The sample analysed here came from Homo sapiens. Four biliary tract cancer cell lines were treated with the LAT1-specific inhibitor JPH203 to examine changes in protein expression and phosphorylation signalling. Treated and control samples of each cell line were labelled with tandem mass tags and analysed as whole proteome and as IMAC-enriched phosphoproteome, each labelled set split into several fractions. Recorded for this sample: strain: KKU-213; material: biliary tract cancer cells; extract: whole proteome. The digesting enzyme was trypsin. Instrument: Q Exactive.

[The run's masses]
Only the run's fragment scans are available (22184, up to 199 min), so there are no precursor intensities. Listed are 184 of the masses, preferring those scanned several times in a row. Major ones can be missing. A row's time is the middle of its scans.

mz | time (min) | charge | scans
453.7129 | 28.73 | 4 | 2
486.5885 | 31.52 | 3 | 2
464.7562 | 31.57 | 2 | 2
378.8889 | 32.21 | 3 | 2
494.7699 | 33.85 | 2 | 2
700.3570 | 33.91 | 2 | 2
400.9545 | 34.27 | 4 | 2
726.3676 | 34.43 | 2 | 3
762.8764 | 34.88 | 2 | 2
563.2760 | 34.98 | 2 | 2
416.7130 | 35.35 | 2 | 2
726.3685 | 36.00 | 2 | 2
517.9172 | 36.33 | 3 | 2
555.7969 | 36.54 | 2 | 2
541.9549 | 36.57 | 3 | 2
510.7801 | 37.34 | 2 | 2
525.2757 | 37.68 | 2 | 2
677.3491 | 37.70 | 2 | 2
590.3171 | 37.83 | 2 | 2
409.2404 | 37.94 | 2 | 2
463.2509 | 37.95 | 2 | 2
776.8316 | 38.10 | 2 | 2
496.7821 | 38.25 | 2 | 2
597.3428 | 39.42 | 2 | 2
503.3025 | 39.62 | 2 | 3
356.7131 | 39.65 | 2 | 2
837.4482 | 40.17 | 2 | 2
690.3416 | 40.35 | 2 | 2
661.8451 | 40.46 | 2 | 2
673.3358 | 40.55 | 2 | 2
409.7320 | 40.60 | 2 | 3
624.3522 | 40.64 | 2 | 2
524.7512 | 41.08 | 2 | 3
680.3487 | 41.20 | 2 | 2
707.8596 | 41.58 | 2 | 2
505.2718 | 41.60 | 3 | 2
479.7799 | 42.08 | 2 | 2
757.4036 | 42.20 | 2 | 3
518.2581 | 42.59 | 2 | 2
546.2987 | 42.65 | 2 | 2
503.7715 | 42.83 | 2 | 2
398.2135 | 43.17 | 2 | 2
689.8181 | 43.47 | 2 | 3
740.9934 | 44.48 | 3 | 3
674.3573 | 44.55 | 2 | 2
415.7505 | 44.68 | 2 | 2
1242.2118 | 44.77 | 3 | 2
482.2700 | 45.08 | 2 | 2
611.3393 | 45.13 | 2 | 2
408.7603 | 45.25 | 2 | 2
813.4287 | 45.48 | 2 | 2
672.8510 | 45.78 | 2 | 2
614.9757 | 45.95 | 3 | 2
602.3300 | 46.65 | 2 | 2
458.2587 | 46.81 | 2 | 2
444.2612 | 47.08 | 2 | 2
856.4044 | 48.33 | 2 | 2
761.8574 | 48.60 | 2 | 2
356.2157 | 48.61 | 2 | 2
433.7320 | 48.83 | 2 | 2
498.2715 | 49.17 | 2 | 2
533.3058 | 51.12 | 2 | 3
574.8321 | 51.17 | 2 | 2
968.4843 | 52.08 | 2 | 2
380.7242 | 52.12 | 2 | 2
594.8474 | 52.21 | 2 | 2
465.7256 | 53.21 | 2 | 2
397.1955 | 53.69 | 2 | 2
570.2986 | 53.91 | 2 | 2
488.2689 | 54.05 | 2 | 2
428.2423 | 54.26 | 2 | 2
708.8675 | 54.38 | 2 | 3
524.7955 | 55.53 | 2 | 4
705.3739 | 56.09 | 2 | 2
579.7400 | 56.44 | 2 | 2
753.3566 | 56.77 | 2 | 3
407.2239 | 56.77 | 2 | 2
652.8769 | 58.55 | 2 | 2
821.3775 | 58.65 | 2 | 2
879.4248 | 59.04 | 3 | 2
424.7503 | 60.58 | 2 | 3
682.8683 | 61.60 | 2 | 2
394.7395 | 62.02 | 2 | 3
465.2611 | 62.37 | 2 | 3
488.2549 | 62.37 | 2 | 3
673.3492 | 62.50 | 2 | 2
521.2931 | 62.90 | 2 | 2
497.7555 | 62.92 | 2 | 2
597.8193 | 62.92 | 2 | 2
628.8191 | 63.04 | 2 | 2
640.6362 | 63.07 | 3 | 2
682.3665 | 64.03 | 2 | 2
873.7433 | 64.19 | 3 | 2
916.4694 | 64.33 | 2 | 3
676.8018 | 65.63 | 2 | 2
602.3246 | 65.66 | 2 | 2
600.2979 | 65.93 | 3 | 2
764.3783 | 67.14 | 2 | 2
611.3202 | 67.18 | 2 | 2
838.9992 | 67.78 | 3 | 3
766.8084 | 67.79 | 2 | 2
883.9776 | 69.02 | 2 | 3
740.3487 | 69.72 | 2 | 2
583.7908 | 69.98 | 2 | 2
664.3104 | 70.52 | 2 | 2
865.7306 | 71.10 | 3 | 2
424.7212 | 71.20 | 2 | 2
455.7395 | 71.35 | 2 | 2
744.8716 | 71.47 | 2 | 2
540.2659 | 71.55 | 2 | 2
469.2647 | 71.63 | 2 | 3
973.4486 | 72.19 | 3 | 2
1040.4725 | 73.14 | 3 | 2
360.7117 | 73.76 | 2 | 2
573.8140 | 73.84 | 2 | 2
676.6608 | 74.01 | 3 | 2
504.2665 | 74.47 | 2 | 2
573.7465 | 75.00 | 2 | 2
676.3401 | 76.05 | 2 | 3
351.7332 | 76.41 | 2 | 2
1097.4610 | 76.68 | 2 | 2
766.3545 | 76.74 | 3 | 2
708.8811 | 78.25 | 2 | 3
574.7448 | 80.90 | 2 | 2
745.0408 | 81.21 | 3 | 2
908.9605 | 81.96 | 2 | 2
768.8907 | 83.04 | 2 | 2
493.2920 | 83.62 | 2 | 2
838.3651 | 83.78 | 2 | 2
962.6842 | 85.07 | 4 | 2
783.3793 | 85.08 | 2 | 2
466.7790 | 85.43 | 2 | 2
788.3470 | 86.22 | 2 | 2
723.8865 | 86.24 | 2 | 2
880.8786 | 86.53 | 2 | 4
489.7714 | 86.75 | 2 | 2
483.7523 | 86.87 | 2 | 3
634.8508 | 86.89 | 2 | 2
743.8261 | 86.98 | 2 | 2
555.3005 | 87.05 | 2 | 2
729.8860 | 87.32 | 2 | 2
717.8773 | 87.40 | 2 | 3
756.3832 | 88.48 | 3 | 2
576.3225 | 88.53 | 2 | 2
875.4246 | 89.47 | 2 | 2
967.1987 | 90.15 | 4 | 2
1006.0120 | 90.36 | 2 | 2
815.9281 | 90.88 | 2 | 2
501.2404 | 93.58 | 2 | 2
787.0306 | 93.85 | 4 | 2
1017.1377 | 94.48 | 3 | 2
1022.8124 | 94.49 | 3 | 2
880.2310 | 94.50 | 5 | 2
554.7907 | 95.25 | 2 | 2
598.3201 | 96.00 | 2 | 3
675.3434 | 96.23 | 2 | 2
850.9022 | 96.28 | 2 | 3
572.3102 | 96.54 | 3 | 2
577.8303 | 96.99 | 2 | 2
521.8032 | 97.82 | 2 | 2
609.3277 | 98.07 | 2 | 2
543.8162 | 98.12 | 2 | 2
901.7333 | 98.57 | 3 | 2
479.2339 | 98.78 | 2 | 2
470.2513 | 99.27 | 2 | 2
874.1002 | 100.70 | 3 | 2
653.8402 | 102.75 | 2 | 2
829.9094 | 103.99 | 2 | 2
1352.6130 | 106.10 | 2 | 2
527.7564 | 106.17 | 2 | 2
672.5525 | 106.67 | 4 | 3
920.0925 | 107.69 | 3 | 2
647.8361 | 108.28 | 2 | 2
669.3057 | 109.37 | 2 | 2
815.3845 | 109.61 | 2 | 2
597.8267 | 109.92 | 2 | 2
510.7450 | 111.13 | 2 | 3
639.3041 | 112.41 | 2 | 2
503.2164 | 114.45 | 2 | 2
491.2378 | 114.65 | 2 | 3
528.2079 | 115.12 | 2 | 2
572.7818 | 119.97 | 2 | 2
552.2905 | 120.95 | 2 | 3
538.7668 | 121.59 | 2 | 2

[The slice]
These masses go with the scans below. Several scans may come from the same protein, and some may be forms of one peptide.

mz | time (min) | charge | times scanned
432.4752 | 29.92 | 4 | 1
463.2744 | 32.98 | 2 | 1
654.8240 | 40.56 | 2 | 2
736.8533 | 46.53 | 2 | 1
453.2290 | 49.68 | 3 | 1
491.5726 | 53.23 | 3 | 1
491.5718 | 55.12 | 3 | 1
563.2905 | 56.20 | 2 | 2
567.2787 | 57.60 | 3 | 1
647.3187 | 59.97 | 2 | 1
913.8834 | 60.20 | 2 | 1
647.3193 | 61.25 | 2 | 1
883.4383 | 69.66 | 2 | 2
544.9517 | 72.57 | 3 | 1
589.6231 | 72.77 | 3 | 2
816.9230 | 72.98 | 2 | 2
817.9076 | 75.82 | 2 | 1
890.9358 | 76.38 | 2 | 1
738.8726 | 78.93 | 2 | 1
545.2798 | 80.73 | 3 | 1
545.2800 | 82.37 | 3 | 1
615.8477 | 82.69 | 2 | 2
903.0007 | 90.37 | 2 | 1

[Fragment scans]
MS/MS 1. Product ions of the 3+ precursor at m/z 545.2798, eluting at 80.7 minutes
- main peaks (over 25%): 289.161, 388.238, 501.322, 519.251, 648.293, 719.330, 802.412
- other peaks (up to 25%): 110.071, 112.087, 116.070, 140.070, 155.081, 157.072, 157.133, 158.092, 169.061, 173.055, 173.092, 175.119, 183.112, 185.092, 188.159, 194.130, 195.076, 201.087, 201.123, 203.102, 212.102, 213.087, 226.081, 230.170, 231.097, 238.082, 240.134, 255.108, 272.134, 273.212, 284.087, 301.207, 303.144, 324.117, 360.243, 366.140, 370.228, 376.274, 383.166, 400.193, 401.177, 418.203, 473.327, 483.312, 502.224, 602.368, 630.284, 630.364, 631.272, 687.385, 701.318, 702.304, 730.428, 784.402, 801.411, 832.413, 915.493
Ions assigned: 175.12 -> y1 +R, 289.16 -> y2 +N, 418.20 -> y3 +E, 519.25 -> y4 +T, 648.29 -> y5 +E, 719.33 -> y6 +A, 832.41 -> y7 +L, 301.21 -> b1 +(+229.16)-A, 388.24 -> b2 +S, 501.32 -> b3 +L, 630.36 -> b4 +E, 687.39 -> b5 +G, 802.41 -> b6 +N(+0.98), 915.49 -> b7 +L, 158.09 -> y1-17, 272.13 -> y2-17, 400.19 -> y3-18, 401.18 -> y3-17, 502.22 -> y4-17, 630.28 -> y5-18, 631.27 -> y5-17, 701.32 -> y6-18, 702.30 -> y6-17, 370.23 -> b2-18, 483.31 -> b3-18, 784.40 -> b6-18, 273.21 -> a1, 360.24 -> a2, 473.33 -> a3, 602.37 -> a4, 173.06 -> int. GN(+0.98), 173.09 -> int. AE-28, 183.11 -> int. SL-18, 201.09 -> int. AE, 201.12 -> int. SL, 203.10 -> int. ET-28, 213.09 -> int. ET-18, 231.10 -> int. ET, 112.09 -> imm. R-17, 230.17 -> intact tag
Likeliest peptide: (+229.16)-ASLEGN(+0.98)LAETENR, 0.99
From: Keratin, type I cytoskeletal 17 (KRT17, Q04695) (or a close relative), a common contaminant

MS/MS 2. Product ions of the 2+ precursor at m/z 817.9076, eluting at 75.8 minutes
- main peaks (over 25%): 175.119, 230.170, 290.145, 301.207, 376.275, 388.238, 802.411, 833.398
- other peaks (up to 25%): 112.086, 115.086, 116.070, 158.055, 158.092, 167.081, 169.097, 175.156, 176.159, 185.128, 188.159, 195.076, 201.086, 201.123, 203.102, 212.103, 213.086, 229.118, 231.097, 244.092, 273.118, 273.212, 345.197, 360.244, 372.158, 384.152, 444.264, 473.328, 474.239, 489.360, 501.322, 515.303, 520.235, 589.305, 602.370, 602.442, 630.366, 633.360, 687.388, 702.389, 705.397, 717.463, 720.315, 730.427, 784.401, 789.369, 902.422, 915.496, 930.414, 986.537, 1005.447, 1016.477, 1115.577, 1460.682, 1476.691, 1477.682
Relative to scan 1, the neutral mass is about 0.98 Da heavier. Recurring here: that scan's b1, b2, b3, b4, b5, b6, b7 and y1. Shifted by that mass: scan 1's y2 to 290.15, y4 to 520.24, y6 to 720.32, y7 to 833.40.
Ions assigned: 175.12 -> y1 +R, 290.15 -> y2 +N(+0.98), 520.24 -> y4 +TE, 720.32 -> y6 +AE, 833.40 -> y7 +L, 1005.45 -> y9 +GN(+0.98), 301.21 -> b1 +(+229.16)-A, 388.24 -> b2 +S, 501.32 -> b3 +L, 630.37 -> b4 +E, 687.39 -> b5 +G, 802.41 -> b6 +N(+0.98), 915.50 -> b7 +L, 986.54 -> b8 +A, 1115.58 -> b9 +E, 1460.68 -> b12 +TEN(+0.98), 158.09 -> y1-17, 273.12 -> y2-17, 930.41 -> y8-18, 784.40 -> b6-18, 273.21 -> a1, 360.24 -> a2, 473.33 -> a3, 602.37 -> a4, 185.13 -> int. LA, 201.09 -> int. AE, 201.12 -> int. SL, 203.10 -> int. ET-28, 213.09 -> int. ET-18, 229.12 -> int. N(+0.98)L, 231.10 -> int. ET, 112.09 -> imm. R-17, 230.17 -> intact tag
Likeliest peptide: (+229.16)-ASLEGN(+0.98)LAETEN(+0.98)R, 0.99
From: Keratin, type I cytoskeletal 17 (KRT17, Q04695) (or a close relative), a common contaminant

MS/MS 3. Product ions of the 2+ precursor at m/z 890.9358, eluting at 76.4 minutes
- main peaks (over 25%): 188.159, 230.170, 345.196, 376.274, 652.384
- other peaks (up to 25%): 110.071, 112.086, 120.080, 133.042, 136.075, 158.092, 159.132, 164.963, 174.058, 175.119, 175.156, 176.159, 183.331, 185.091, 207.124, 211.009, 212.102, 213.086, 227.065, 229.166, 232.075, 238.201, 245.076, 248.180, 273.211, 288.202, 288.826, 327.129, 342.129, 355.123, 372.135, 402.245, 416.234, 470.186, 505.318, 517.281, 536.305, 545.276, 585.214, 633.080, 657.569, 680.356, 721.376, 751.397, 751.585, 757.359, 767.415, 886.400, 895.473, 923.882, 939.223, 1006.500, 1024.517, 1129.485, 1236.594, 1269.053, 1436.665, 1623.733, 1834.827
Ions assigned: 376.27 -> y1 +K(+229.16), 505.32 -> y2 +E, 652.38 -> y3 +F, 767.42 -> y4 +D, 895.47 -> y5 +Q, 1024.52 -> y6 +E, 1236.59 -> y8 +PD, 1436.67 -> y10 +AE, 345.20 -> b1 +(+229.16)-N(+0.98), 416.23 -> b2 +A, 545.28 -> b3 +E, 757.36 -> b5 +PD, 886.40 -> b6 +E, 1129.49 -> b8 +QD, 1006.50 -> y6-18, 517.28 -> a3, 185.09 -> int. PD-28, 213.09 -> int. PD, 227.07 -> int. DE-18, 245.08 -> int. DE, 342.13 -> int. EPD, 470.19 -> int. PDEQ, 585.21 -> int. PDEQD, 120.08 -> imm. F, 230.17 -> intact tag
Likeliest peptide: (+229.16)-N(+0.98)AEPDEQDFEK(+229.16), 0.99
From: Elongin-A (ELOA, Q14241)

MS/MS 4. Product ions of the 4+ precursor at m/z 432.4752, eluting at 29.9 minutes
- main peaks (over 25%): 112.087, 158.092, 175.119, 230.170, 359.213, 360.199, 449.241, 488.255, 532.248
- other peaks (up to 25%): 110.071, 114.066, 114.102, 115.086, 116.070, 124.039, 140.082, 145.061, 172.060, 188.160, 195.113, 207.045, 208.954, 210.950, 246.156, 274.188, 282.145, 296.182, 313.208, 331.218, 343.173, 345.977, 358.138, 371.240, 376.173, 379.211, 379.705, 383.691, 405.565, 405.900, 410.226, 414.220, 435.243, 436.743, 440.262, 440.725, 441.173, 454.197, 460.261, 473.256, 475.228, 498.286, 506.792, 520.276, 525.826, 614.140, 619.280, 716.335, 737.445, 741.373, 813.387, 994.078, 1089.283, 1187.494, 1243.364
Ions assigned: 175.12 -> y1 +R, 246.16 -> y2 +A, 360.20 -> y3 +N, 475.23 -> y4 +D, 532.25 -> y5 +G, 619.28 -> y6 +S, 716.34 -> y7 +P, 813.39 -> y8 +P, 359.21 -> b1 +(+229.16)-E, 488.26 -> b2 +E, 379.71 -> b4^2 +NR, 741.37 -> b11^2, 158.09 -> y1-17, 343.17 -> y3-17, 449.24 -> b5-17^2, 331.22 -> a1, 460.26 -> a2, 145.06 -> int. SG, 195.11 -> int. PP, 282.15 -> int. PPS, 313.21 -> int. RR, 358.14 -> int. GDNA, 454.20 -> int. PPSGD, 112.09 -> imm. R-17, 230.17 -> intact tag
Likeliest peptide: (+229.16)-EENRRPPSGDNAR, 0.99
From: Elongin-A (ELOA, Q14241)

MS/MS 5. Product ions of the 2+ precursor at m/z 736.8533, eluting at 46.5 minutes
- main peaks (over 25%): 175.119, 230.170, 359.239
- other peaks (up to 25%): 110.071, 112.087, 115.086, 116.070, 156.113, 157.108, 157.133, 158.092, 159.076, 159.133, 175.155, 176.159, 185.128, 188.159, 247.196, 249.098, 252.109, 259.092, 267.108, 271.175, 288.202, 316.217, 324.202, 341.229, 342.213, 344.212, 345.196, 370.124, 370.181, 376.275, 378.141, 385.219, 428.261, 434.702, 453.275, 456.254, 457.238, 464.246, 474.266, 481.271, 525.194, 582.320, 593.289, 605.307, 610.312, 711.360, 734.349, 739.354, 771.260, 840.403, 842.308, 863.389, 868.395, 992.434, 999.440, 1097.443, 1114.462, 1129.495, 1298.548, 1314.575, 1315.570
Ions assigned: 175.12 -> y1 +R, 288.20 -> y2 +L, 359.24 -> y3 +A, 474.27 -> y4 +N(+0.98), 605.31 -> y5 +M, 734.35 -> y6 +E, 863.39 -> y7 +E, 992.43 -> y8 +E, 1129.50 -> y9 +H, 344.21 -> b1 +(+229.16)-N, 481.27 -> b2 +H, 610.31 -> b3 +E, 739.35 -> b4 +E, 868.40 -> b5 +E, 434.70 -> b5^2, 999.44 -> b6 +M, 1114.46 -> b7 +N(+0.98), 157.11 -> y1-18, 158.09 -> y1-17, 271.18 -> y2-17, 341.23 -> y3-18, 342.21 -> y3-17, 456.25 -> y4-18, 457.24 -> y4-17, 464.25 -> b2-17, 593.29 -> b3-17, 1097.44 -> b7-17, 316.22 -> a1, 453.28 -> a2, 582.32 -> a3, 711.36 -> a4, 840.40 -> a5, 157.13 -> int. AL-28, 185.13 -> int. AL, 249.10 -> int. HE-18, 259.09 -> int. EE, 267.11 -> int. HE, 525.19 -> int. HEEE, 110.07 -> imm. H, 112.09 -> imm. R-17, 230.17 -> intact tag
Likeliest peptide: (+229.16)-NHEEEMN(+0.98)ALR, 0.99
From: Keratin, type I cytoskeletal 17 (KRT17, Q04695) (or a close relative), a common contaminant

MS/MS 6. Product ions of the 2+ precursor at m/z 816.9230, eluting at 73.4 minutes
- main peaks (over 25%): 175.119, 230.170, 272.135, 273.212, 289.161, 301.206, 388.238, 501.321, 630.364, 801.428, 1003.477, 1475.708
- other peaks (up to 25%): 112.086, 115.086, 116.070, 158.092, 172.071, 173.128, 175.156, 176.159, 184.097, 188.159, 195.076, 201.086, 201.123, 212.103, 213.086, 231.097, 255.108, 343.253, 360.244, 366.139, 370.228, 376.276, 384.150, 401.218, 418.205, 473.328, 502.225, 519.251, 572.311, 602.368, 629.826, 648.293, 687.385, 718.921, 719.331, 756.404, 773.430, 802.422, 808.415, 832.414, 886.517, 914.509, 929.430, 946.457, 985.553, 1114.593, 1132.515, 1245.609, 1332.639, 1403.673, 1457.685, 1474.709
Compared with scan 1, this peptide measures about 0.99 Da lighter. The peaks in common include that scan's b5, y1, y2, y3, y4, y5, y6 and y7. Moved by the same mass: scan 1's b6 to 801.43, b7 to 914.51.
Ions assigned: 175.12 -> y1 +R, 289.16 -> y2 +N, 418.21 -> y3 +E, 519.25 -> y4 +T, 648.29 -> y5 +E, 719.33 -> y6 +A, 832.41 -> y7 +L, 946.46 -> y8 +N, 1003.48 -> y9 +G, 1132.52 -> y10 +E, 1245.61 -> y11 +L, 1332.64 -> y12 +S, 301.21 -> b1 +(+229.16)-A, 388.24 -> b2 +S, 501.32 -> b3 +L, 630.36 -> b4 +E, 687.39 -> b5 +G, 801.43 -> b6 +N, 914.51 -> b7 +L, 985.55 -> b8 +A, 1114.59 -> b9 +E, 158.09 -> y1-17, 272.14 -> y2-17, 502.23 -> y4-17, 929.43 -> y8-17, 370.23 -> b2-18, 273.21 -> a1, 360.24 -> a2, 473.33 -> a3, 602.37 -> a4, 773.43 -> a6, 886.52 -> a7, 808.42 -> parent-17^2, 172.07 -> int. GN, 173.13 -> int. SL-28, 201.09 -> int. AE, 201.12 -> int. SL, 213.09 -> int. ET-18, 231.10 -> int. ET, 112.09 -> imm. R-17, 230.17 -> intact tag
Likeliest peptide: (+229.16)-ASLEGNLAETENR, 0.99
From: Keratin, type I cytoskeletal 17 (KRT17, Q04695) (or a close relative), a common contaminant

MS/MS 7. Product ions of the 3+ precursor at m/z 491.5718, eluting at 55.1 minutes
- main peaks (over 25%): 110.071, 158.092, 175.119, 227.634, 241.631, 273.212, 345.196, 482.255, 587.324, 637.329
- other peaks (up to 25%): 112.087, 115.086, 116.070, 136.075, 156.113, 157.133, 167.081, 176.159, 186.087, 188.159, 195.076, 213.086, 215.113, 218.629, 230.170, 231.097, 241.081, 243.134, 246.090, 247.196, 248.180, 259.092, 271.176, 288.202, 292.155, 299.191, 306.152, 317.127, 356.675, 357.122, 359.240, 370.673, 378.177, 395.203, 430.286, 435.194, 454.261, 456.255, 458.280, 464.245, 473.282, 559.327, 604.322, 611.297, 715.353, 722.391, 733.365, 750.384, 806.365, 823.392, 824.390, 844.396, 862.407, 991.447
Same neutral mass as scan 5, in a different charge state, but 9 min later. A modification may sit on another residue here, which would move the fragments between the two sites. The peaks in common include that scan's y1, y2 and y3.
Ions assigned: 175.12 -> y1 +R, 288.20 -> y2 +L, 359.24 -> y3 +A, 473.28 -> y4 +N, 604.32 -> y5 +M, 733.37 -> y6 +E, 862.41 -> y7 +E, 991.45 -> y8 +E, 345.20 -> b1 +(+229.16)-N(+0.98), 482.26 -> b2 +H, 241.63 -> b2^2, 611.30 -> b3 +E, 306.15 -> b3^2, 370.67 -> b4^2 +E, 435.19 -> b5^2 +E, 158.09 -> y1-17, 271.18 -> y2-17, 456.26 -> y4-17, 715.35 -> y6-18, 844.40 -> y7-18, 464.25 -> b2-18, 454.26 -> a2, 186.09 -> int. NA, 231.10 -> int. EE-28, 241.08 -> int. EE-18, 246.09 -> int. MN, 259.09 -> int. EE, 317.13 -> int. MNA, 110.07 -> imm. H, 112.09 -> imm. R-17, 230.17 -> intact tag
Likeliest peptide: (+229.16)-N(+0.98)HEEEMNALR, 0.99
From: Keratin, type I cytoskeletal 17 (KRT17, Q04695) (or a close relative), a common contaminant

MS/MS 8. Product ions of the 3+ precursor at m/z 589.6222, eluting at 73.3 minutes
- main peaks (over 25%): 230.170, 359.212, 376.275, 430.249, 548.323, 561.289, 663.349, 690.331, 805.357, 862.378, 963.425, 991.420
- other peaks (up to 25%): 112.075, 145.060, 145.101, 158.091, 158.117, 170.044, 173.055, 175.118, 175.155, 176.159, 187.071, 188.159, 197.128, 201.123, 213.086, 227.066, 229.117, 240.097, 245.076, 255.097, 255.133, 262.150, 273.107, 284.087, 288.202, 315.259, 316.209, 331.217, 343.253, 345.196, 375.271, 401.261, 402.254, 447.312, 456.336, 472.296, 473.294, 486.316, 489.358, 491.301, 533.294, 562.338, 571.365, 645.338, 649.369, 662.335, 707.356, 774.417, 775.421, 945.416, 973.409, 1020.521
Ions assigned: 376.28 -> y1 +K(+229.16), 491.30 -> y2 +N(+0.98), 548.32 -> y3 +G, 663.35 -> y4 +D, 359.21 -> b1 +(+229.16)-E, 430.25 -> b2 +A, 561.29 -> b3 +M, 690.33 -> b4 +E, 805.36 -> b5 +D, 862.38 -> b6 +G, 991.42 -> b7 +E, 473.29 -> y2-18, 645.34 -> y4-18, 973.41 -> b7-18, 331.22 -> a1, 402.25 -> a2, 533.29 -> a3, 662.34 -> a4, 963.43 -> a7, 145.06 -> int. DG-28, 173.06 -> int. DG, 187.07 -> int. GE, 201.12 -> int. ID-28, 227.07 -> int. ED-18, 229.12 -> int. ID, 245.08 -> int. ED, 230.17 -> intact tag
Likeliest peptide: (+229.16)-EAMEDGEIDGN(+0.98)K(+229.16), 0.99
From: Nucleolin (NCL, P19338)

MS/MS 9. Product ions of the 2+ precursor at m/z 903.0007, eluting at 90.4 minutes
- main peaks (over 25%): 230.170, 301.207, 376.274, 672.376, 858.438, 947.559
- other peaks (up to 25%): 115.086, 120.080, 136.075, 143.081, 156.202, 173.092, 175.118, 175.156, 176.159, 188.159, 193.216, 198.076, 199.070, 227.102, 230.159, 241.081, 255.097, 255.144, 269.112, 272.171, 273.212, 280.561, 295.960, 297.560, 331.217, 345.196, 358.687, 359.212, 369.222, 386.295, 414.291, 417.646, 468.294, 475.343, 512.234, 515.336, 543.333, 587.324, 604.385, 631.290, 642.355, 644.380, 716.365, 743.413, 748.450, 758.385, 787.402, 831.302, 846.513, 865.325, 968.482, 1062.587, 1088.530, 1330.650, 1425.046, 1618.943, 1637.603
Ions assigned: 376.27 -> y1 +K(+229.16), 475.34 -> y2 +V, 604.39 -> y3 +E, 846.51 -> y5 +EL, 947.56 -> y6 +T, 1062.59 -> y7 +N(+0.98), 301.21 -> b1 +(+229.16)-A, 414.29 -> b2 +L, 543.33 -> b3 +E, 672.38 -> b4 +E, 743.41 -> b5 +A, 858.44 -> b6 +N(+0.98), 1088.53 -> b8 +TE, 1330.65 -> b10 +LE, 273.21 -> a1, 386.30 -> a2, 515.34 -> a3, 644.38 -> a4, 230.17 -> intact tag
Likeliest peptide: (+229.16)-ALEEAN(+0.98)TELEVK(+229.16), 0.99
From: Keratin, type I cytoskeletal 17 (KRT17, Q04695) (or a close relative), a common contaminant

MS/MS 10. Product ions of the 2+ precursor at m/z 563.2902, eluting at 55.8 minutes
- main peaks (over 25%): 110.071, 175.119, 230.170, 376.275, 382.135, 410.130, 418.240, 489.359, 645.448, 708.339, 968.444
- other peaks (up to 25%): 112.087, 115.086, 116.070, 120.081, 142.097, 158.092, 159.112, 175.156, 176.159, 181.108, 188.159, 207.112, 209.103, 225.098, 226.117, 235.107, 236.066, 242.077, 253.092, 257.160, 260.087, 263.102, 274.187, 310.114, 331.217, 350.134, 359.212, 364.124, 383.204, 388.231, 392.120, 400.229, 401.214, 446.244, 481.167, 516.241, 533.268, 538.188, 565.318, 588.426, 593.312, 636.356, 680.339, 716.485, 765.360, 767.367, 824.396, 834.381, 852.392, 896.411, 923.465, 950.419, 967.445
Ions assigned: 175.12 -> y1 +R, 274.19 -> y2 +V, 418.24 -> y4 +GS, 533.27 -> y5 +D, 680.34 -> y6 +F, 767.37 -> y7 +S, 359.21 -> b1 +(+229.16)-E, 446.24 -> b2 +S, 593.31 -> b3 +F, 708.34 -> b4 +D, 765.36 -> b5 +G, 852.39 -> b6 +S, 158.09 -> y1-17, 257.16 -> y2-17, 400.23 -> y4-18, 401.21 -> y4-17, 516.24 -> y5-17, 834.38 -> b6-18, 331.22 -> a1, 565.32 -> a3, 824.40 -> a6, 242.08 -> int. DGS-18, 260.09 -> int. DGS, 350.13 -> int. SFD, 112.09 -> imm. R-17, 120.08 -> imm. F, 230.17 -> intact tag
Likeliest peptide: (+229.16)-ESFDGSVR, 0.99
From: Nucleolin (NCL, P19338)

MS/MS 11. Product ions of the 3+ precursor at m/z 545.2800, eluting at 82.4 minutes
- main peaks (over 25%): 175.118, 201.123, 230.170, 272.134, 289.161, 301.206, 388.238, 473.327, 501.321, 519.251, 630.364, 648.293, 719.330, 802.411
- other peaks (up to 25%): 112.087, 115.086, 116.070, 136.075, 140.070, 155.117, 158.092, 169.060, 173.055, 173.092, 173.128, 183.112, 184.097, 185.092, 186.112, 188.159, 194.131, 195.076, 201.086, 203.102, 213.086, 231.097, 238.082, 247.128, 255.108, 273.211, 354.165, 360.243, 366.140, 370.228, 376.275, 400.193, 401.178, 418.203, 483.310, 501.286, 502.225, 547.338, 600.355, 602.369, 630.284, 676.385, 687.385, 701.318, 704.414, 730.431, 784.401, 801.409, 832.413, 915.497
The same precursor as scan 1, but 2 min later. The peaks in common include that scan's b7, y1, y2, y3, y4, y5, y6 and y7.
Ions assigned: 175.12 -> y1 +R, 289.16 -> y2 +N, 418.20 -> y3 +E, 519.25 -> y4 +T, 648.29 -> y5 +E, 719.33 -> y6 +A, 832.41 -> y7 +L, 301.21 -> b1 +(+229.16)-A, 388.24 -> b2 +S, 501.32 -> b3 +L, 630.36 -> b4 +E, 687.39 -> b5 +G, 802.41 -> b6 +N(+0.98), 915.50 -> b7 +L, 158.09 -> y1-17, 272.13 -> y2-17, 400.19 -> y3-18, 401.18 -> y3-17, 502.23 -> y4-17, 630.28 -> y5-18, 701.32 -> y6-18, 370.23 -> b2-18, 483.31 -> b3-18, 784.40 -> b6-18, 273.21 -> a1, 360.24 -> a2, 473.33 -> a3, 602.37 -> a4, 173.06 -> int. GN(+0.98), 173.09 -> int. AE-28, 173.13 -> int. SL-28, 183.11 -> int. SL-18, 201.09 -> int. AE, 201.12 -> int. SL, 203.10 -> int. ET-28, 213.09 -> int. ET-18, 231.10 -> int. ET, 112.09 -> imm. R-17, 230.17 -> intact tag
Likeliest peptide: (+229.16)-ASLEGN(+0.98)LAETENR, 0.99
From: Keratin, type I cytoskeletal 17 (KRT17, Q04695) (or a close relative), a common contaminant

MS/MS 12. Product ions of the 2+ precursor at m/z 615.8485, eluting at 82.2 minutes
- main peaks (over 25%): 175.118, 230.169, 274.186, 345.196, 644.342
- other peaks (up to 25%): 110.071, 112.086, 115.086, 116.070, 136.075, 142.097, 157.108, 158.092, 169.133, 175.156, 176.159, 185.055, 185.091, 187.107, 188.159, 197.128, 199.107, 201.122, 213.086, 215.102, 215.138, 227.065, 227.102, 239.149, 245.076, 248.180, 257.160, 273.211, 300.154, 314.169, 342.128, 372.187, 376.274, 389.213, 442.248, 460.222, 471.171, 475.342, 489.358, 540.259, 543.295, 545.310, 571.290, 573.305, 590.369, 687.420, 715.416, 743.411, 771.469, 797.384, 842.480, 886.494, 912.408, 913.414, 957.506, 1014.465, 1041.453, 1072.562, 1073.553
Ions assigned: 175.12 -> y1 +R, 274.19 -> y2 +V, 389.21 -> y3 +D, 771.47 -> y7, 886.49 -> y8 +D, 345.20 -> b1 +(+229.16)-N(+0.98), 460.22 -> b2 +D, 573.31 -> b3 +L, 644.34 -> b4 +A, 743.41 -> b5 +V, 842.48 -> b6 +V, 957.51 -> b7 +D, 157.11 -> y1-18, 158.09 -> y1-17, 257.16 -> y2-17, 372.19 -> y3-17, 545.31 -> a3, 715.42 -> a5, 187.11 -> int. VD-28, 215.10 -> int. VD, 300.15 -> int. DLA, 314.17 -> int. VVD, 112.09 -> imm. R-17, 230.17 -> intact tag
Likeliest peptide: (+229.16)-N(+0.98)DLAVVDVR, 0.99
From: Nucleolin (NCL, P19338)

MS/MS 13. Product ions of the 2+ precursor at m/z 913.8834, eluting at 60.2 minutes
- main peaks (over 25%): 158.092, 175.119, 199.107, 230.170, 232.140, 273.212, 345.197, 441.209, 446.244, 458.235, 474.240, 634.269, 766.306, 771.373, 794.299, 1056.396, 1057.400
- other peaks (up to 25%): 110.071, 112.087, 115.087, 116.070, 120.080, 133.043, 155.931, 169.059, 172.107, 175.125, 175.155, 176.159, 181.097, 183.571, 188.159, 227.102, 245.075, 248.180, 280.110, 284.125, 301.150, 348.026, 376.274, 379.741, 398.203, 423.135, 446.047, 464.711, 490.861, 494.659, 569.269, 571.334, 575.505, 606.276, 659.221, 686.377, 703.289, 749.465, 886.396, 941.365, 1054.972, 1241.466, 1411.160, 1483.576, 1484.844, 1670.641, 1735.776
Ions assigned: 175.12 -> y1 +R, 232.14 -> y2 +G, 458.24 -> y4 +PE, 771.37 -> y7 +ANQ, 886.40 -> y8 +D, 345.20 -> b1 +(+229.16)-D, 474.24 -> b2 +E, 634.27 -> b3 +C(+57.02), 794.30 -> b4 +C(+57.02), 941.37 -> b5 +F, 1056.40 -> b6 +D, 1241.47 -> b8 +AN, 158.09 -> y1-17, 441.21 -> y4-17, 569.27 -> y5-17, 446.24 -> a2, 606.28 -> a3, 766.31 -> a4, 199.11 -> int. PE-28, 227.10 -> int. PE, 284.13 -> int. PEG, 423.14 -> int. C(+57.02)FD, 112.09 -> imm. R-17, 120.08 -> imm. F, 133.04 -> imm. C(cam), 230.17 -> intact tag, 1057.40 -> b6 13C
Likeliest peptide: (+229.16)-DEC(+57.02)C(+57.02)FDANQPEGR, 0.99
From: Disintegrin and metalloproteinase domain-containing protein 10 (ADAM10, O14672)

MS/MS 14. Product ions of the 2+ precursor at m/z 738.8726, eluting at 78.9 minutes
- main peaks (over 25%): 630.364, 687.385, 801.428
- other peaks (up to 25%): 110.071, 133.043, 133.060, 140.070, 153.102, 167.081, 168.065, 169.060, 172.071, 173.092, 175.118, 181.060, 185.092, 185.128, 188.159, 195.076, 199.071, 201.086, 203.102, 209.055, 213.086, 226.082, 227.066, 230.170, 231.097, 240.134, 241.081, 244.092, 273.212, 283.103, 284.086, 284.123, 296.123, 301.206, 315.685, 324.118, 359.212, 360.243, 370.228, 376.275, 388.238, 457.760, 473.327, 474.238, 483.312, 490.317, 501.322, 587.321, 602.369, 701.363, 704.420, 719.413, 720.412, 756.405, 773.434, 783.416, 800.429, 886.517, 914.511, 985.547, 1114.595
Relative to scan 6, the neutral mass is about 156.10 Da lighter. Recurring here: scan 6's b2, b3, b4, b5, b6, b7, b8 and b9. Shifted by that mass: that scan's y2 to 133.06 (y1 here).
Ions assigned: 133.06 -> y1 +N, 301.21 -> b1 +(+229.16)-A, 388.24 -> b2 +S, 501.32 -> b3 +L, 630.36 -> b4 +E, 687.39 -> b5 +G, 801.43 -> b6 +N, 914.51 -> b7 +L, 985.55 -> b8 +A, 1114.60 -> b9 +E, 244.09 -> y2-18, 370.23 -> b2-18, 483.31 -> b3-18, 783.42 -> b6-18, 273.21 -> a1, 360.24 -> a2, 473.33 -> a3, 602.37 -> a4, 773.43 -> a6, 886.52 -> a7, 172.07 -> int. GN, 173.09 -> int. AE-28, 185.13 -> int. LA, 201.09 -> int. AE, 203.10 -> int. ET-28, 213.09 -> int. ET-18, 231.10 -> int. ET, 230.17 -> intact tag
Likeliest peptide: (+229.16)-ASLEGNLAETEN, 0.99
From: Keratin, type I cytoskeletal 17 (KRT17, Q04695) (or a close relative), a common contaminant

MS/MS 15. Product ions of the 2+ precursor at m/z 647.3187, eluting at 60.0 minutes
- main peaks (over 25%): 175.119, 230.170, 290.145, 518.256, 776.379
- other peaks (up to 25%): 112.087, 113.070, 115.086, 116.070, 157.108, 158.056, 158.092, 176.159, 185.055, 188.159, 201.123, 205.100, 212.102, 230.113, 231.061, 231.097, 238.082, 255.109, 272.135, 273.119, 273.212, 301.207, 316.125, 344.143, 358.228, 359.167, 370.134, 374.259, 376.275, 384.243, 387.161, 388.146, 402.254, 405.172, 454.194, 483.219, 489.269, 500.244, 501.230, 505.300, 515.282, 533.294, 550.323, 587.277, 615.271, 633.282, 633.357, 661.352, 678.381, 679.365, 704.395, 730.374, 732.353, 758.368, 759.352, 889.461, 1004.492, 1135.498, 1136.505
Ions assigned: 175.12 -> y1 +R, 290.15 -> y2 +D, 405.17 -> y3 +N(+0.98), 518.26 -> y4 +L, 633.28 -> y5 +N(+0.98), 301.21 -> b1 +(+229.16)-A, 402.25 -> b2 +T, 533.29 -> b3 +M, 661.35 -> b4 +Q, 776.38 -> b5 +N(+0.98), 889.46 -> b6 +L, 1004.49 -> b7 +N(+0.98), 157.11 -> y1-18, 158.09 -> y1-17, 272.14 -> y2-18, 273.12 -> y2-17, 387.16 -> y3-18, 388.15 -> y3-17, 500.24 -> y4-18, 501.23 -> y4-17, 615.27 -> y5-18, 384.24 -> b2-18, 515.28 -> b3-18, 758.37 -> b5-18, 759.35 -> b5-17, 273.21 -> a1, 374.26 -> a2, 505.30 -> a3, 633.36 -> a4, 231.06 -> int. N(+0.98)D, 344.14 -> int. N(+0.98)LN(+0.98), 112.09 -> imm. R-17, 230.17 -> intact tag
Likeliest peptide: (+229.16)-ATMQN(+0.98)LN(+0.98)DR, 0.99
From: Keratin, type I cytoskeletal 17 (KRT17, Q04695) (or a close relative), a common contaminant

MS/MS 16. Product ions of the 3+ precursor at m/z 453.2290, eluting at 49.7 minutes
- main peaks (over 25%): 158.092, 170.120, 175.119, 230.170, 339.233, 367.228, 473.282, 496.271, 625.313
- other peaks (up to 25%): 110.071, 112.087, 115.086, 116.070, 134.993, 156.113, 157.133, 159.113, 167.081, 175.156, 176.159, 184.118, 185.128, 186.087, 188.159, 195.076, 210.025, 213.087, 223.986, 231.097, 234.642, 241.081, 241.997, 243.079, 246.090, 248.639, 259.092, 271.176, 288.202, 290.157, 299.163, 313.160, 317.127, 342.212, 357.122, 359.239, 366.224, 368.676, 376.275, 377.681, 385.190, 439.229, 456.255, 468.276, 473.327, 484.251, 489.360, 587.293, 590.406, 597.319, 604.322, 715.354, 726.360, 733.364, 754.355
Compared with scan 5, the neutral mass is about 115.03 Da lighter. The peaks in common include that scan's y1, y2 and y3.
Ions assigned: 175.12 -> y1 +R, 288.20 -> y2 +L, 359.24 -> y3 +A, 473.28 -> y4 +N, 604.32 -> y5 +M, 733.36 -> y6 +E, 367.23 -> b1 +(+229.16)-H, 184.12 -> b1^2, 496.27 -> b2 +E, 248.64 -> b2^2, 625.31 -> b3 +E, 313.16 -> b3^2, 754.36 -> b4 +E, 377.68 -> b4^2, 158.09 -> y1-17, 271.18 -> y2-17, 342.21 -> y3-17, 456.26 -> y4-17, 587.29 -> y5-17, 715.35 -> y6-18, 368.68 -> b4-18^2, 339.23 -> a1, 468.28 -> a2, 597.32 -> a3, 726.36 -> a4, 157.13 -> int. AL-28, 185.13 -> int. AL, 186.09 -> int. NA, 231.10 -> int. EE-28, 241.08 -> int. EE-18, 246.09 -> int. MN, 259.09 -> int. EE, 317.13 -> int. MNA, 110.07 -> imm. H, 112.09 -> imm. R-17, 230.17 -> intact tag
Likeliest peptide: (+229.16)-HEEEMNALR, 0.99
From: Keratin, type I cytoskeletal 17 (KRT17, Q04695) (or a close relative), a common contaminant

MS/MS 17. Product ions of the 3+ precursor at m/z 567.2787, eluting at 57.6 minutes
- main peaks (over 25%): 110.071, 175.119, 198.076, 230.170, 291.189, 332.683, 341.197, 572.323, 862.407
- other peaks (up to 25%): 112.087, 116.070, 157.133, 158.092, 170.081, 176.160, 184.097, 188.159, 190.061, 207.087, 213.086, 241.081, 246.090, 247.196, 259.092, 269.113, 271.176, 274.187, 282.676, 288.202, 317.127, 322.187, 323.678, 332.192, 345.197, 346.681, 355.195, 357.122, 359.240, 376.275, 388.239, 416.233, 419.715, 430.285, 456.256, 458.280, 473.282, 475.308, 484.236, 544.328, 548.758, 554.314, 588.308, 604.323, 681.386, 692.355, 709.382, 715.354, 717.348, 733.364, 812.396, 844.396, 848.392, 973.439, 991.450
Relative to scan 16, this peptide measures about 342.15 Da heavier. Recurring here: that scan's y1, y2, y3, y4, y5 and y6. Moved by the same mass, divided by the ion's charge: scan 16's b1 to 709.38 (b3 here), b1^2 to 355.20 (b3^2 here), b2^2 to 419.72 (b4^2 here), b3^2 to 484.24 (b5^2 here), b4^2 to 548.76 (b6^2 here).
Ions assigned: 175.12 -> y1 +R, 288.20 -> y2 +L, 359.24 -> y3 +A, 473.28 -> y4 +N, 604.32 -> y5 +M, 733.36 -> y6 +E, 862.41 -> y7 +E, 991.45 -> y8 +E, 458.28 -> b1 +(+229.16)-K(+100.02), 572.32 -> b2 +N, 709.38 -> b3 +H, 355.20 -> b3^2, 419.72 -> b4^2 +E, 484.24 -> b5^2 +E, 548.76 -> b6^2 +E, 158.09 -> y1-17, 271.18 -> y2-17, 456.26 -> y4-17, 715.35 -> y6-18, 844.40 -> y7-18, 973.44 -> y8-18, 554.31 -> b2-18, 692.36 -> b3-17, 346.68 -> b3-17^2, 430.29 -> a1, 544.33 -> a2, 681.39 -> a3, 241.08 -> int. EE-18, 246.09 -> int. MN, 259.09 -> int. EE, 317.13 -> int. MNA, 110.07 -> imm. H, 112.09 -> imm. R-17, 230.17 -> intact tag
Likeliest peptide: (+229.16)-K(+100.02)NHEEEMNALR, 0.90
From: Keratin, type I cytoskeletal 17 (KRT17, Q04695) (or a close relative), a common contaminant

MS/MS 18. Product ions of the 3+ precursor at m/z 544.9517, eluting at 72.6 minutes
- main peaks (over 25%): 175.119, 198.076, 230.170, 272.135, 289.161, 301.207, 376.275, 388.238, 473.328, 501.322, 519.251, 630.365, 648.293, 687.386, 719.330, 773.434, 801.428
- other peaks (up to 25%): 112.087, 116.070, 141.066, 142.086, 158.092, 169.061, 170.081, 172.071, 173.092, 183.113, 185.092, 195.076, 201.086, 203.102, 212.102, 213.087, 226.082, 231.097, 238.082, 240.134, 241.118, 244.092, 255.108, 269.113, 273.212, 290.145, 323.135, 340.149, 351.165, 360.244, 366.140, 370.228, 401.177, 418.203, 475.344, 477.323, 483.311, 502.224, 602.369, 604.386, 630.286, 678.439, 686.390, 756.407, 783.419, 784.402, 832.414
The same neutral mass as scan 6, at another charge. Shared peaks include that scan's b6, y1, y2, y3, y4, y5, y6 and y7.
Ions assigned: 175.12 -> y1 +R, 289.16 -> y2 +N, 418.20 -> y3 +E, 519.25 -> y4 +T, 648.29 -> y5 +E, 719.33 -> y6 +A, 832.41 -> y7 +L, 301.21 -> b1 +(+229.16)-A, 388.24 -> b2 +S, 501.32 -> b3 +L, 630.37 -> b4 +E, 687.39 -> b5 +G, 801.43 -> b6 +N, 158.09 -> y1-17, 272.14 -> y2-17, 401.18 -> y3-17, 502.22 -> y4-17, 630.29 -> y5-18, 351.17 -> y6-18^2, 370.23 -> b2-18, 483.31 -> b3-18, 783.42 -> b6-18, 784.40 -> b6-17, 273.21 -> a1, 360.24 -> a2, 473.33 -> a3, 602.37 -> a4, 773.43 -> a6, 172.07 -> int. GN, 173.09 -> int. AE-28, 201.09 -> int. AE, 203.10 -> int. ET-28, 213.09 -> int. ET-18, 226.08 -> int. EN-18, 231.10 -> int. ET, 244.09 -> int. EN, 112.09 -> imm. R-17, 230.17 -> intact tag
Likeliest peptide: (+229.16)-ASLEGNLAETENR, 0.99
From: Keratin, type I cytoskeletal 17 (KRT17, Q04695) (or a close relative), a common contaminant

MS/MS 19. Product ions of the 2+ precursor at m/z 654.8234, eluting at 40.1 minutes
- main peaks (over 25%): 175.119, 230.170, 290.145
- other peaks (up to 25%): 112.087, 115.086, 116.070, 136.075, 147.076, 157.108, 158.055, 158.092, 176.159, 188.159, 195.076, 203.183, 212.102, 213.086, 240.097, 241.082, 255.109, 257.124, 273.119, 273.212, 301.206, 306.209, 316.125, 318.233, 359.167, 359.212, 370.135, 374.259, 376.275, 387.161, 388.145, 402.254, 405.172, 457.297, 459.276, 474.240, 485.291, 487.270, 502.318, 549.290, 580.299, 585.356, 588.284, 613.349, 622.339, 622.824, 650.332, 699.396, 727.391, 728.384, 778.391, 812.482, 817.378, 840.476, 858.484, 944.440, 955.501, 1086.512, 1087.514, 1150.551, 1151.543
Compared with scan 15, the neutral mass is about 15.01 Da heavier. The peaks in common include that scan's b1, b2, y1, y2 and y3.
Ions assigned: 175.12 -> y1 +R, 290.15 -> y2 +D, 405.17 -> y3 +N(+0.98), 301.21 -> b1 +(+229.16)-A, 402.25 -> b2 +T, 549.29 -> b3 +M(+15.99), 157.11 -> y1-18, 158.09 -> y1-17, 273.12 -> y2-17, 387.16 -> y3-18, 388.15 -> y3-17, 944.44 -> y8-64, 485.29 -> b3-64, 613.35 -> b4-64, 727.39 -> b5-64, 840.48 -> b6-64, 955.50 -> b7-64, 273.21 -> a1, 374.26 -> a2, 622.82 -> parent-64^2, 112.09 -> imm. R-17, 230.17 -> intact tag
Likeliest peptide: (+229.16)-ATM(+15.99)QNLN(+0.98)DR, 0.99
From: Keratin, type I cytoskeletal 17 (KRT17, Q04695) (or a close relative), a common contaminant

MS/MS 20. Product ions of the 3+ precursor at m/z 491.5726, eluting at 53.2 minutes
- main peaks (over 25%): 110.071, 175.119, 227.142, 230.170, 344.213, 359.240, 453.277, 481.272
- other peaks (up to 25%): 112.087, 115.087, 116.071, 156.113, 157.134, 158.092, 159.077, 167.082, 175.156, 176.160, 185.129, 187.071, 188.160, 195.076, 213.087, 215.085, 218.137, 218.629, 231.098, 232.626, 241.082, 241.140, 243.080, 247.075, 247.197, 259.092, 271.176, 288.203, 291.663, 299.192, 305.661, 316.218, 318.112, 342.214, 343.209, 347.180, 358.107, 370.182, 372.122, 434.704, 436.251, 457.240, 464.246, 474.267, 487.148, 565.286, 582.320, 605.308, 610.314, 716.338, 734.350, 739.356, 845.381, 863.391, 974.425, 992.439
Same precursor as scan 7, but 2 min earlier. A modification may sit on another residue here, which would move the fragments between the two sites. Shared peaks include that scan's y1, y2 and y3.
Ions assigned: 175.12 -> y1 +R, 288.20 -> y2 +L, 359.24 -> y3 +A, 474.27 -> y4 +N(+0.98), 605.31 -> y5 +M, 734.35 -> y6 +E, 863.39 -> y7 +E, 992.44 -> y8 +E, 344.21 -> b1 +(+229.16)-N, 481.27 -> b2 +H, 241.14 -> b2^2, 610.31 -> b3 +E, 305.66 -> b3^2, 739.36 -> b4 +E, 370.18 -> b4^2, 434.70 -> b5^2 +E, 158.09 -> y1-17, 271.18 -> y2-17, 342.21 -> y3-17, 457.24 -> y4-17, 716.34 -> y6-18, 845.38 -> y7-18, 974.43 -> y8-18, 464.25 -> b2-17, 232.63 -> b2-17^2, 316.22 -> a1, 453.28 -> a2, 582.32 -> a3, 157.13 -> int. AL-28, 159.08 -> int. N(+0.98)A-28, 185.13 -> int. AL, 187.07 -> int. N(+0.98)A, 231.10 -> int. EE-28, 241.08 -> int. EE-18, 247.08 -> int. MN(+0.98), 259.09 -> int. EE, 318.11 -> int. MN(+0.98)A, 110.07 -> imm. H, 112.09 -> imm. R-17, 230.17 -> intact tag
Likeliest peptide: (+229.16)-NHEEEMN(+0.98)ALR, 0.99
From: Keratin, type I cytoskeletal 17 (KRT17, Q04695) (or a close relative), a common contaminant

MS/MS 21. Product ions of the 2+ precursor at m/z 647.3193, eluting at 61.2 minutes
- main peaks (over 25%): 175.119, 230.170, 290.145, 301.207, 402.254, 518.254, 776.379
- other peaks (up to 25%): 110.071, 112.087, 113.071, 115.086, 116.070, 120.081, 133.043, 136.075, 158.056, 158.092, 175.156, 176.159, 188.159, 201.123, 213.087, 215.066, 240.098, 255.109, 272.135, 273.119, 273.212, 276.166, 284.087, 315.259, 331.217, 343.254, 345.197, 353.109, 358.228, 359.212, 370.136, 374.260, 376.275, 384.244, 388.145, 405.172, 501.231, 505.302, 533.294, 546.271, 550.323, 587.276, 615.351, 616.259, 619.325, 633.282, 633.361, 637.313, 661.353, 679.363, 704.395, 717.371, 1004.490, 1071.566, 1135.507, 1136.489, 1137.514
Same precursor as scan 15. Recurring here: that scan's b4, b5, b7, y1, y2, y3, y4 and y5.
Ions assigned: 175.12 -> y1 +R, 290.15 -> y2 +D, 405.17 -> y3 +N(+0.98), 518.25 -> y4 +L, 633.28 -> y5 +N(+0.98), 301.21 -> b1 +(+229.16)-A, 402.25 -> b2 +T, 533.29 -> b3 +M, 661.35 -> b4 +Q, 776.38 -> b5 +N(+0.98), 1004.49 -> b7 +LN(+0.98), 158.09 -> y1-17, 272.14 -> y2-18, 273.12 -> y2-17, 388.15 -> y3-17, 501.23 -> y4-17, 616.26 -> y5-17, 384.24 -> b2-18, 273.21 -> a1, 374.26 -> a2, 505.30 -> a3, 633.36 -> a4, 112.09 -> imm. R-17, 230.17 -> intact tag
Likeliest peptide: (+229.16)-ATMQN(+0.98)LN(+0.98)DR, 0.99
From: Keratin, type I cytoskeletal 17 (KRT17, Q04695) (or a close relative), a common contaminant

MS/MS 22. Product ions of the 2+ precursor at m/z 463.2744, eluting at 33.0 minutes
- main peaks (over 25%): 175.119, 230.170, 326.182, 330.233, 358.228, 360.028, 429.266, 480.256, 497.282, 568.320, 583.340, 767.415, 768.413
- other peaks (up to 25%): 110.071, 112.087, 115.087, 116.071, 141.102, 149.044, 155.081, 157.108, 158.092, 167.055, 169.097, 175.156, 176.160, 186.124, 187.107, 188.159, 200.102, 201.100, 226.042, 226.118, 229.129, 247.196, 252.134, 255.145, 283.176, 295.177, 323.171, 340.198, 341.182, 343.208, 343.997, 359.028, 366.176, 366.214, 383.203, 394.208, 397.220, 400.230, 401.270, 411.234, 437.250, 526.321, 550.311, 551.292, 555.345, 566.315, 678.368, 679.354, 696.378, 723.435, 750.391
Ions assigned: 175.12 -> y1 +R, 343.21 -> y3 +PA, 400.23 -> y4 +G, 497.28 -> y5 +P, 568.32 -> y6 +A, 358.23 -> b1 +(+229.16)-Q, 429.27 -> b2 +A, 526.32 -> b3 +P, 583.34 -> b4 +G, 157.11 -> y1-18, 158.09 -> y1-17, 229.13 -> y2-17, 326.18 -> y3-17, 383.20 -> y4-17, 480.26 -> y5-17, 551.29 -> y6-17, 566.32 -> b4-17, 330.23 -> a1, 401.27 -> a2, 555.35 -> a4, 141.10 -> int. AP-28, 155.08 -> int. PG, 169.10 -> int. AP, 226.12 -> int. APG, 252.13 -> int. PGP, 323.17 -> int. APGP, 112.09 -> imm. R-17, 230.17 -> intact tag
Likeliest peptide: (+229.16)-QAPGPAR, 0.99
From: Keratin, type I cytoskeletal 17 (KRT17, Q04695) (or a close relative), a common contaminant

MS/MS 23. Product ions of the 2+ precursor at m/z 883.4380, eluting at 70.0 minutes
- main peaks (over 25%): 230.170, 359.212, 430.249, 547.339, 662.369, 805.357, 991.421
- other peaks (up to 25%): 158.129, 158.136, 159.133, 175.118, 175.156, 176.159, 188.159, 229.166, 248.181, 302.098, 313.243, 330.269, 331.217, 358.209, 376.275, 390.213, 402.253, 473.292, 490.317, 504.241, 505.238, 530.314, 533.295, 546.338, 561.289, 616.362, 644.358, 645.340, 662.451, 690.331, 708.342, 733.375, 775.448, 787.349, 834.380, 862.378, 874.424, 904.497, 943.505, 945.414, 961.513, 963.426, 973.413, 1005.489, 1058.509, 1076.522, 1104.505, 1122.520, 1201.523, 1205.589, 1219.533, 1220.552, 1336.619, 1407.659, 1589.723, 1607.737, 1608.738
Against scan 8, this peptide measures about 0.98 Da lighter. Shared peaks include that scan's b1, b2, b3, b4, b5, b6, b7 and y1. Shifted by that mass: scan 8's y2 to 490.32, y3 to 547.34, y4 to 662.37.
Ions assigned: 376.28 -> y1 +K(+229.16), 490.32 -> y2 +N, 547.34 -> y3 +G, 662.37 -> y4 +D, 775.45 -> y5 +I, 904.50 -> y6 +E, 961.51 -> y7 +G, 1205.59 -> y9 +ED, 1336.62 -> y10 +M, 1407.66 -> y11 +A, 359.21 -> b1 +(+229.16)-E, 430.25 -> b2 +A, 561.29 -> b3 +M, 690.33 -> b4 +E, 805.36 -> b5 +D, 862.38 -> b6 +G, 991.42 -> b7 +E, 1104.51 -> b8 +I, 1219.53 -> b9 +D, 473.29 -> y2-17, 530.31 -> y3-17, 644.36 -> y4-18, 645.34 -> y4-17, 943.51 -> y7-18, 787.35 -> b5-18, 973.41 -> b7-18, 1201.52 -> b9-18, 331.22 -> a1, 402.25 -> a2, 533.30 -> a3, 834.38 -> a6, 963.43 -> a7, 874.42 -> parent-18^2, 302.10 -> int. EDG, 230.17 -> intact tag
Likeliest peptide: (+229.16)-EAMEDGEIDGNK(+229.16), 0.99
From: Nucleolin (NCL, P19338)

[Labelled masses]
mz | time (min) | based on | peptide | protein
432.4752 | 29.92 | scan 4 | (+229.16)-EENRRPPSGDNAR | ELOA
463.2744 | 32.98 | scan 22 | (+229.16)-QAPGPAR | KRT17 (or a close relative), a contaminant
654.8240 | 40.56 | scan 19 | (+229.16)-ATM(+15.99)QNLN(+0.98)DR | KRT17 (or a close relative), a contaminant
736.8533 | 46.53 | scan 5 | (+229.16)-NHEEEMN(+0.98)ALR | KRT17 (or a close relative), a contaminant
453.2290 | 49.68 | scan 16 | (+229.16)-HEEEMNALR | KRT17 (or a close relative), a contaminant
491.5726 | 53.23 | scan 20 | (+229.16)-NHEEEMN(+0.98)ALR | KRT17 (or a close relative), a contaminant
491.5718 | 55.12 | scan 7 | (+229.16)-N(+0.98)HEEEMNALR | KRT17 (or a close relative), a contaminant
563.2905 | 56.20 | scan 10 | (+229.16)-ESFDGSVR | NCL
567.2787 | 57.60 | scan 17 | (+229.16)-K(+100.02)NHEEEMNALR | KRT17 (or a close relative), a contaminant
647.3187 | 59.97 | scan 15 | (+229.16)-ATMQN(+0.98)LN(+0.98)DR | KRT17 (or a close relative), a contaminant
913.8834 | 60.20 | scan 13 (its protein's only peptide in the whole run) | (+229.16)-DEC(+57.02)C(+57.02)FDANQPEGR | ADAM10 (rests on one peptide)
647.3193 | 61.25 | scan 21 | (+229.16)-ATMQN(+0.98)LN(+0.98)DR | KRT17 (or a close relative), a contaminant
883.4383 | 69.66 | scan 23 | (+229.16)-EAMEDGEIDGNK(+229.16) | NCL
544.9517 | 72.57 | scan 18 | (+229.16)-ASLEGNLAETENR | KRT17 (or a close relative), a contaminant
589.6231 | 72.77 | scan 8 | (+229.16)-EAMEDGEIDGN(+0.98)K(+229.16) | NCL
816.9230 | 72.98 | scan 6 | (+229.16)-ASLEGNLAETENR | KRT17 (or a close relative), a contaminant
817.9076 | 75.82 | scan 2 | (+229.16)-ASLEGN(+0.98)LAETEN(+0.98)R | KRT17 (or a close relative), a contaminant
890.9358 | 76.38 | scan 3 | (+229.16)-N(+0.98)AEPDEQDFEK(+229.16) | ELOA
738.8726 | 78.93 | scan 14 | (+229.16)-ASLEGNLAETEN | KRT17 (or a close relative), a contaminant
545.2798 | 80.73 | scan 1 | (+229.16)-ASLEGN(+0.98)LAETENR | KRT17 (or a close relative), a contaminant
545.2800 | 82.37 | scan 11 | (+229.16)-ASLEGN(+0.98)LAETENR | KRT17 (or a close relative), a contaminant
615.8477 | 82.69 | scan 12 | (+229.16)-N(+0.98)DLAVVDVR | NCL
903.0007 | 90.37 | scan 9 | (+229.16)-ALEEAN(+0.98)TELEVK(+229.16) | KRT17 (or a close relative), a contaminant

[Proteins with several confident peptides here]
- Scans 1, 2, 5, 6, 7, 9, 11, 14, 15, 16, 17, 18, 19, 20, 21 and 22: 8 peptides of Keratin, type I cytoskeletal 17 (KRT17, Q04695), a common contaminant. These scans cover residues 86-94, 104-115, 123-129, 220-230 and 322-334 of its 432 residues. 4 of the peptides could also come from a close relative.
- Scans 3 and 4: 2 peptides of Elongin-A (ELOA, Q14241). These scans cover residues 81-91 and 278-290 of its 772 residues.
- Scans 8, 10, 12 and 23: 3 peptides of Nucleolin (NCL, P19338). These scans cover residues 334-342, 590-597 and 628-639 of its 710 residues.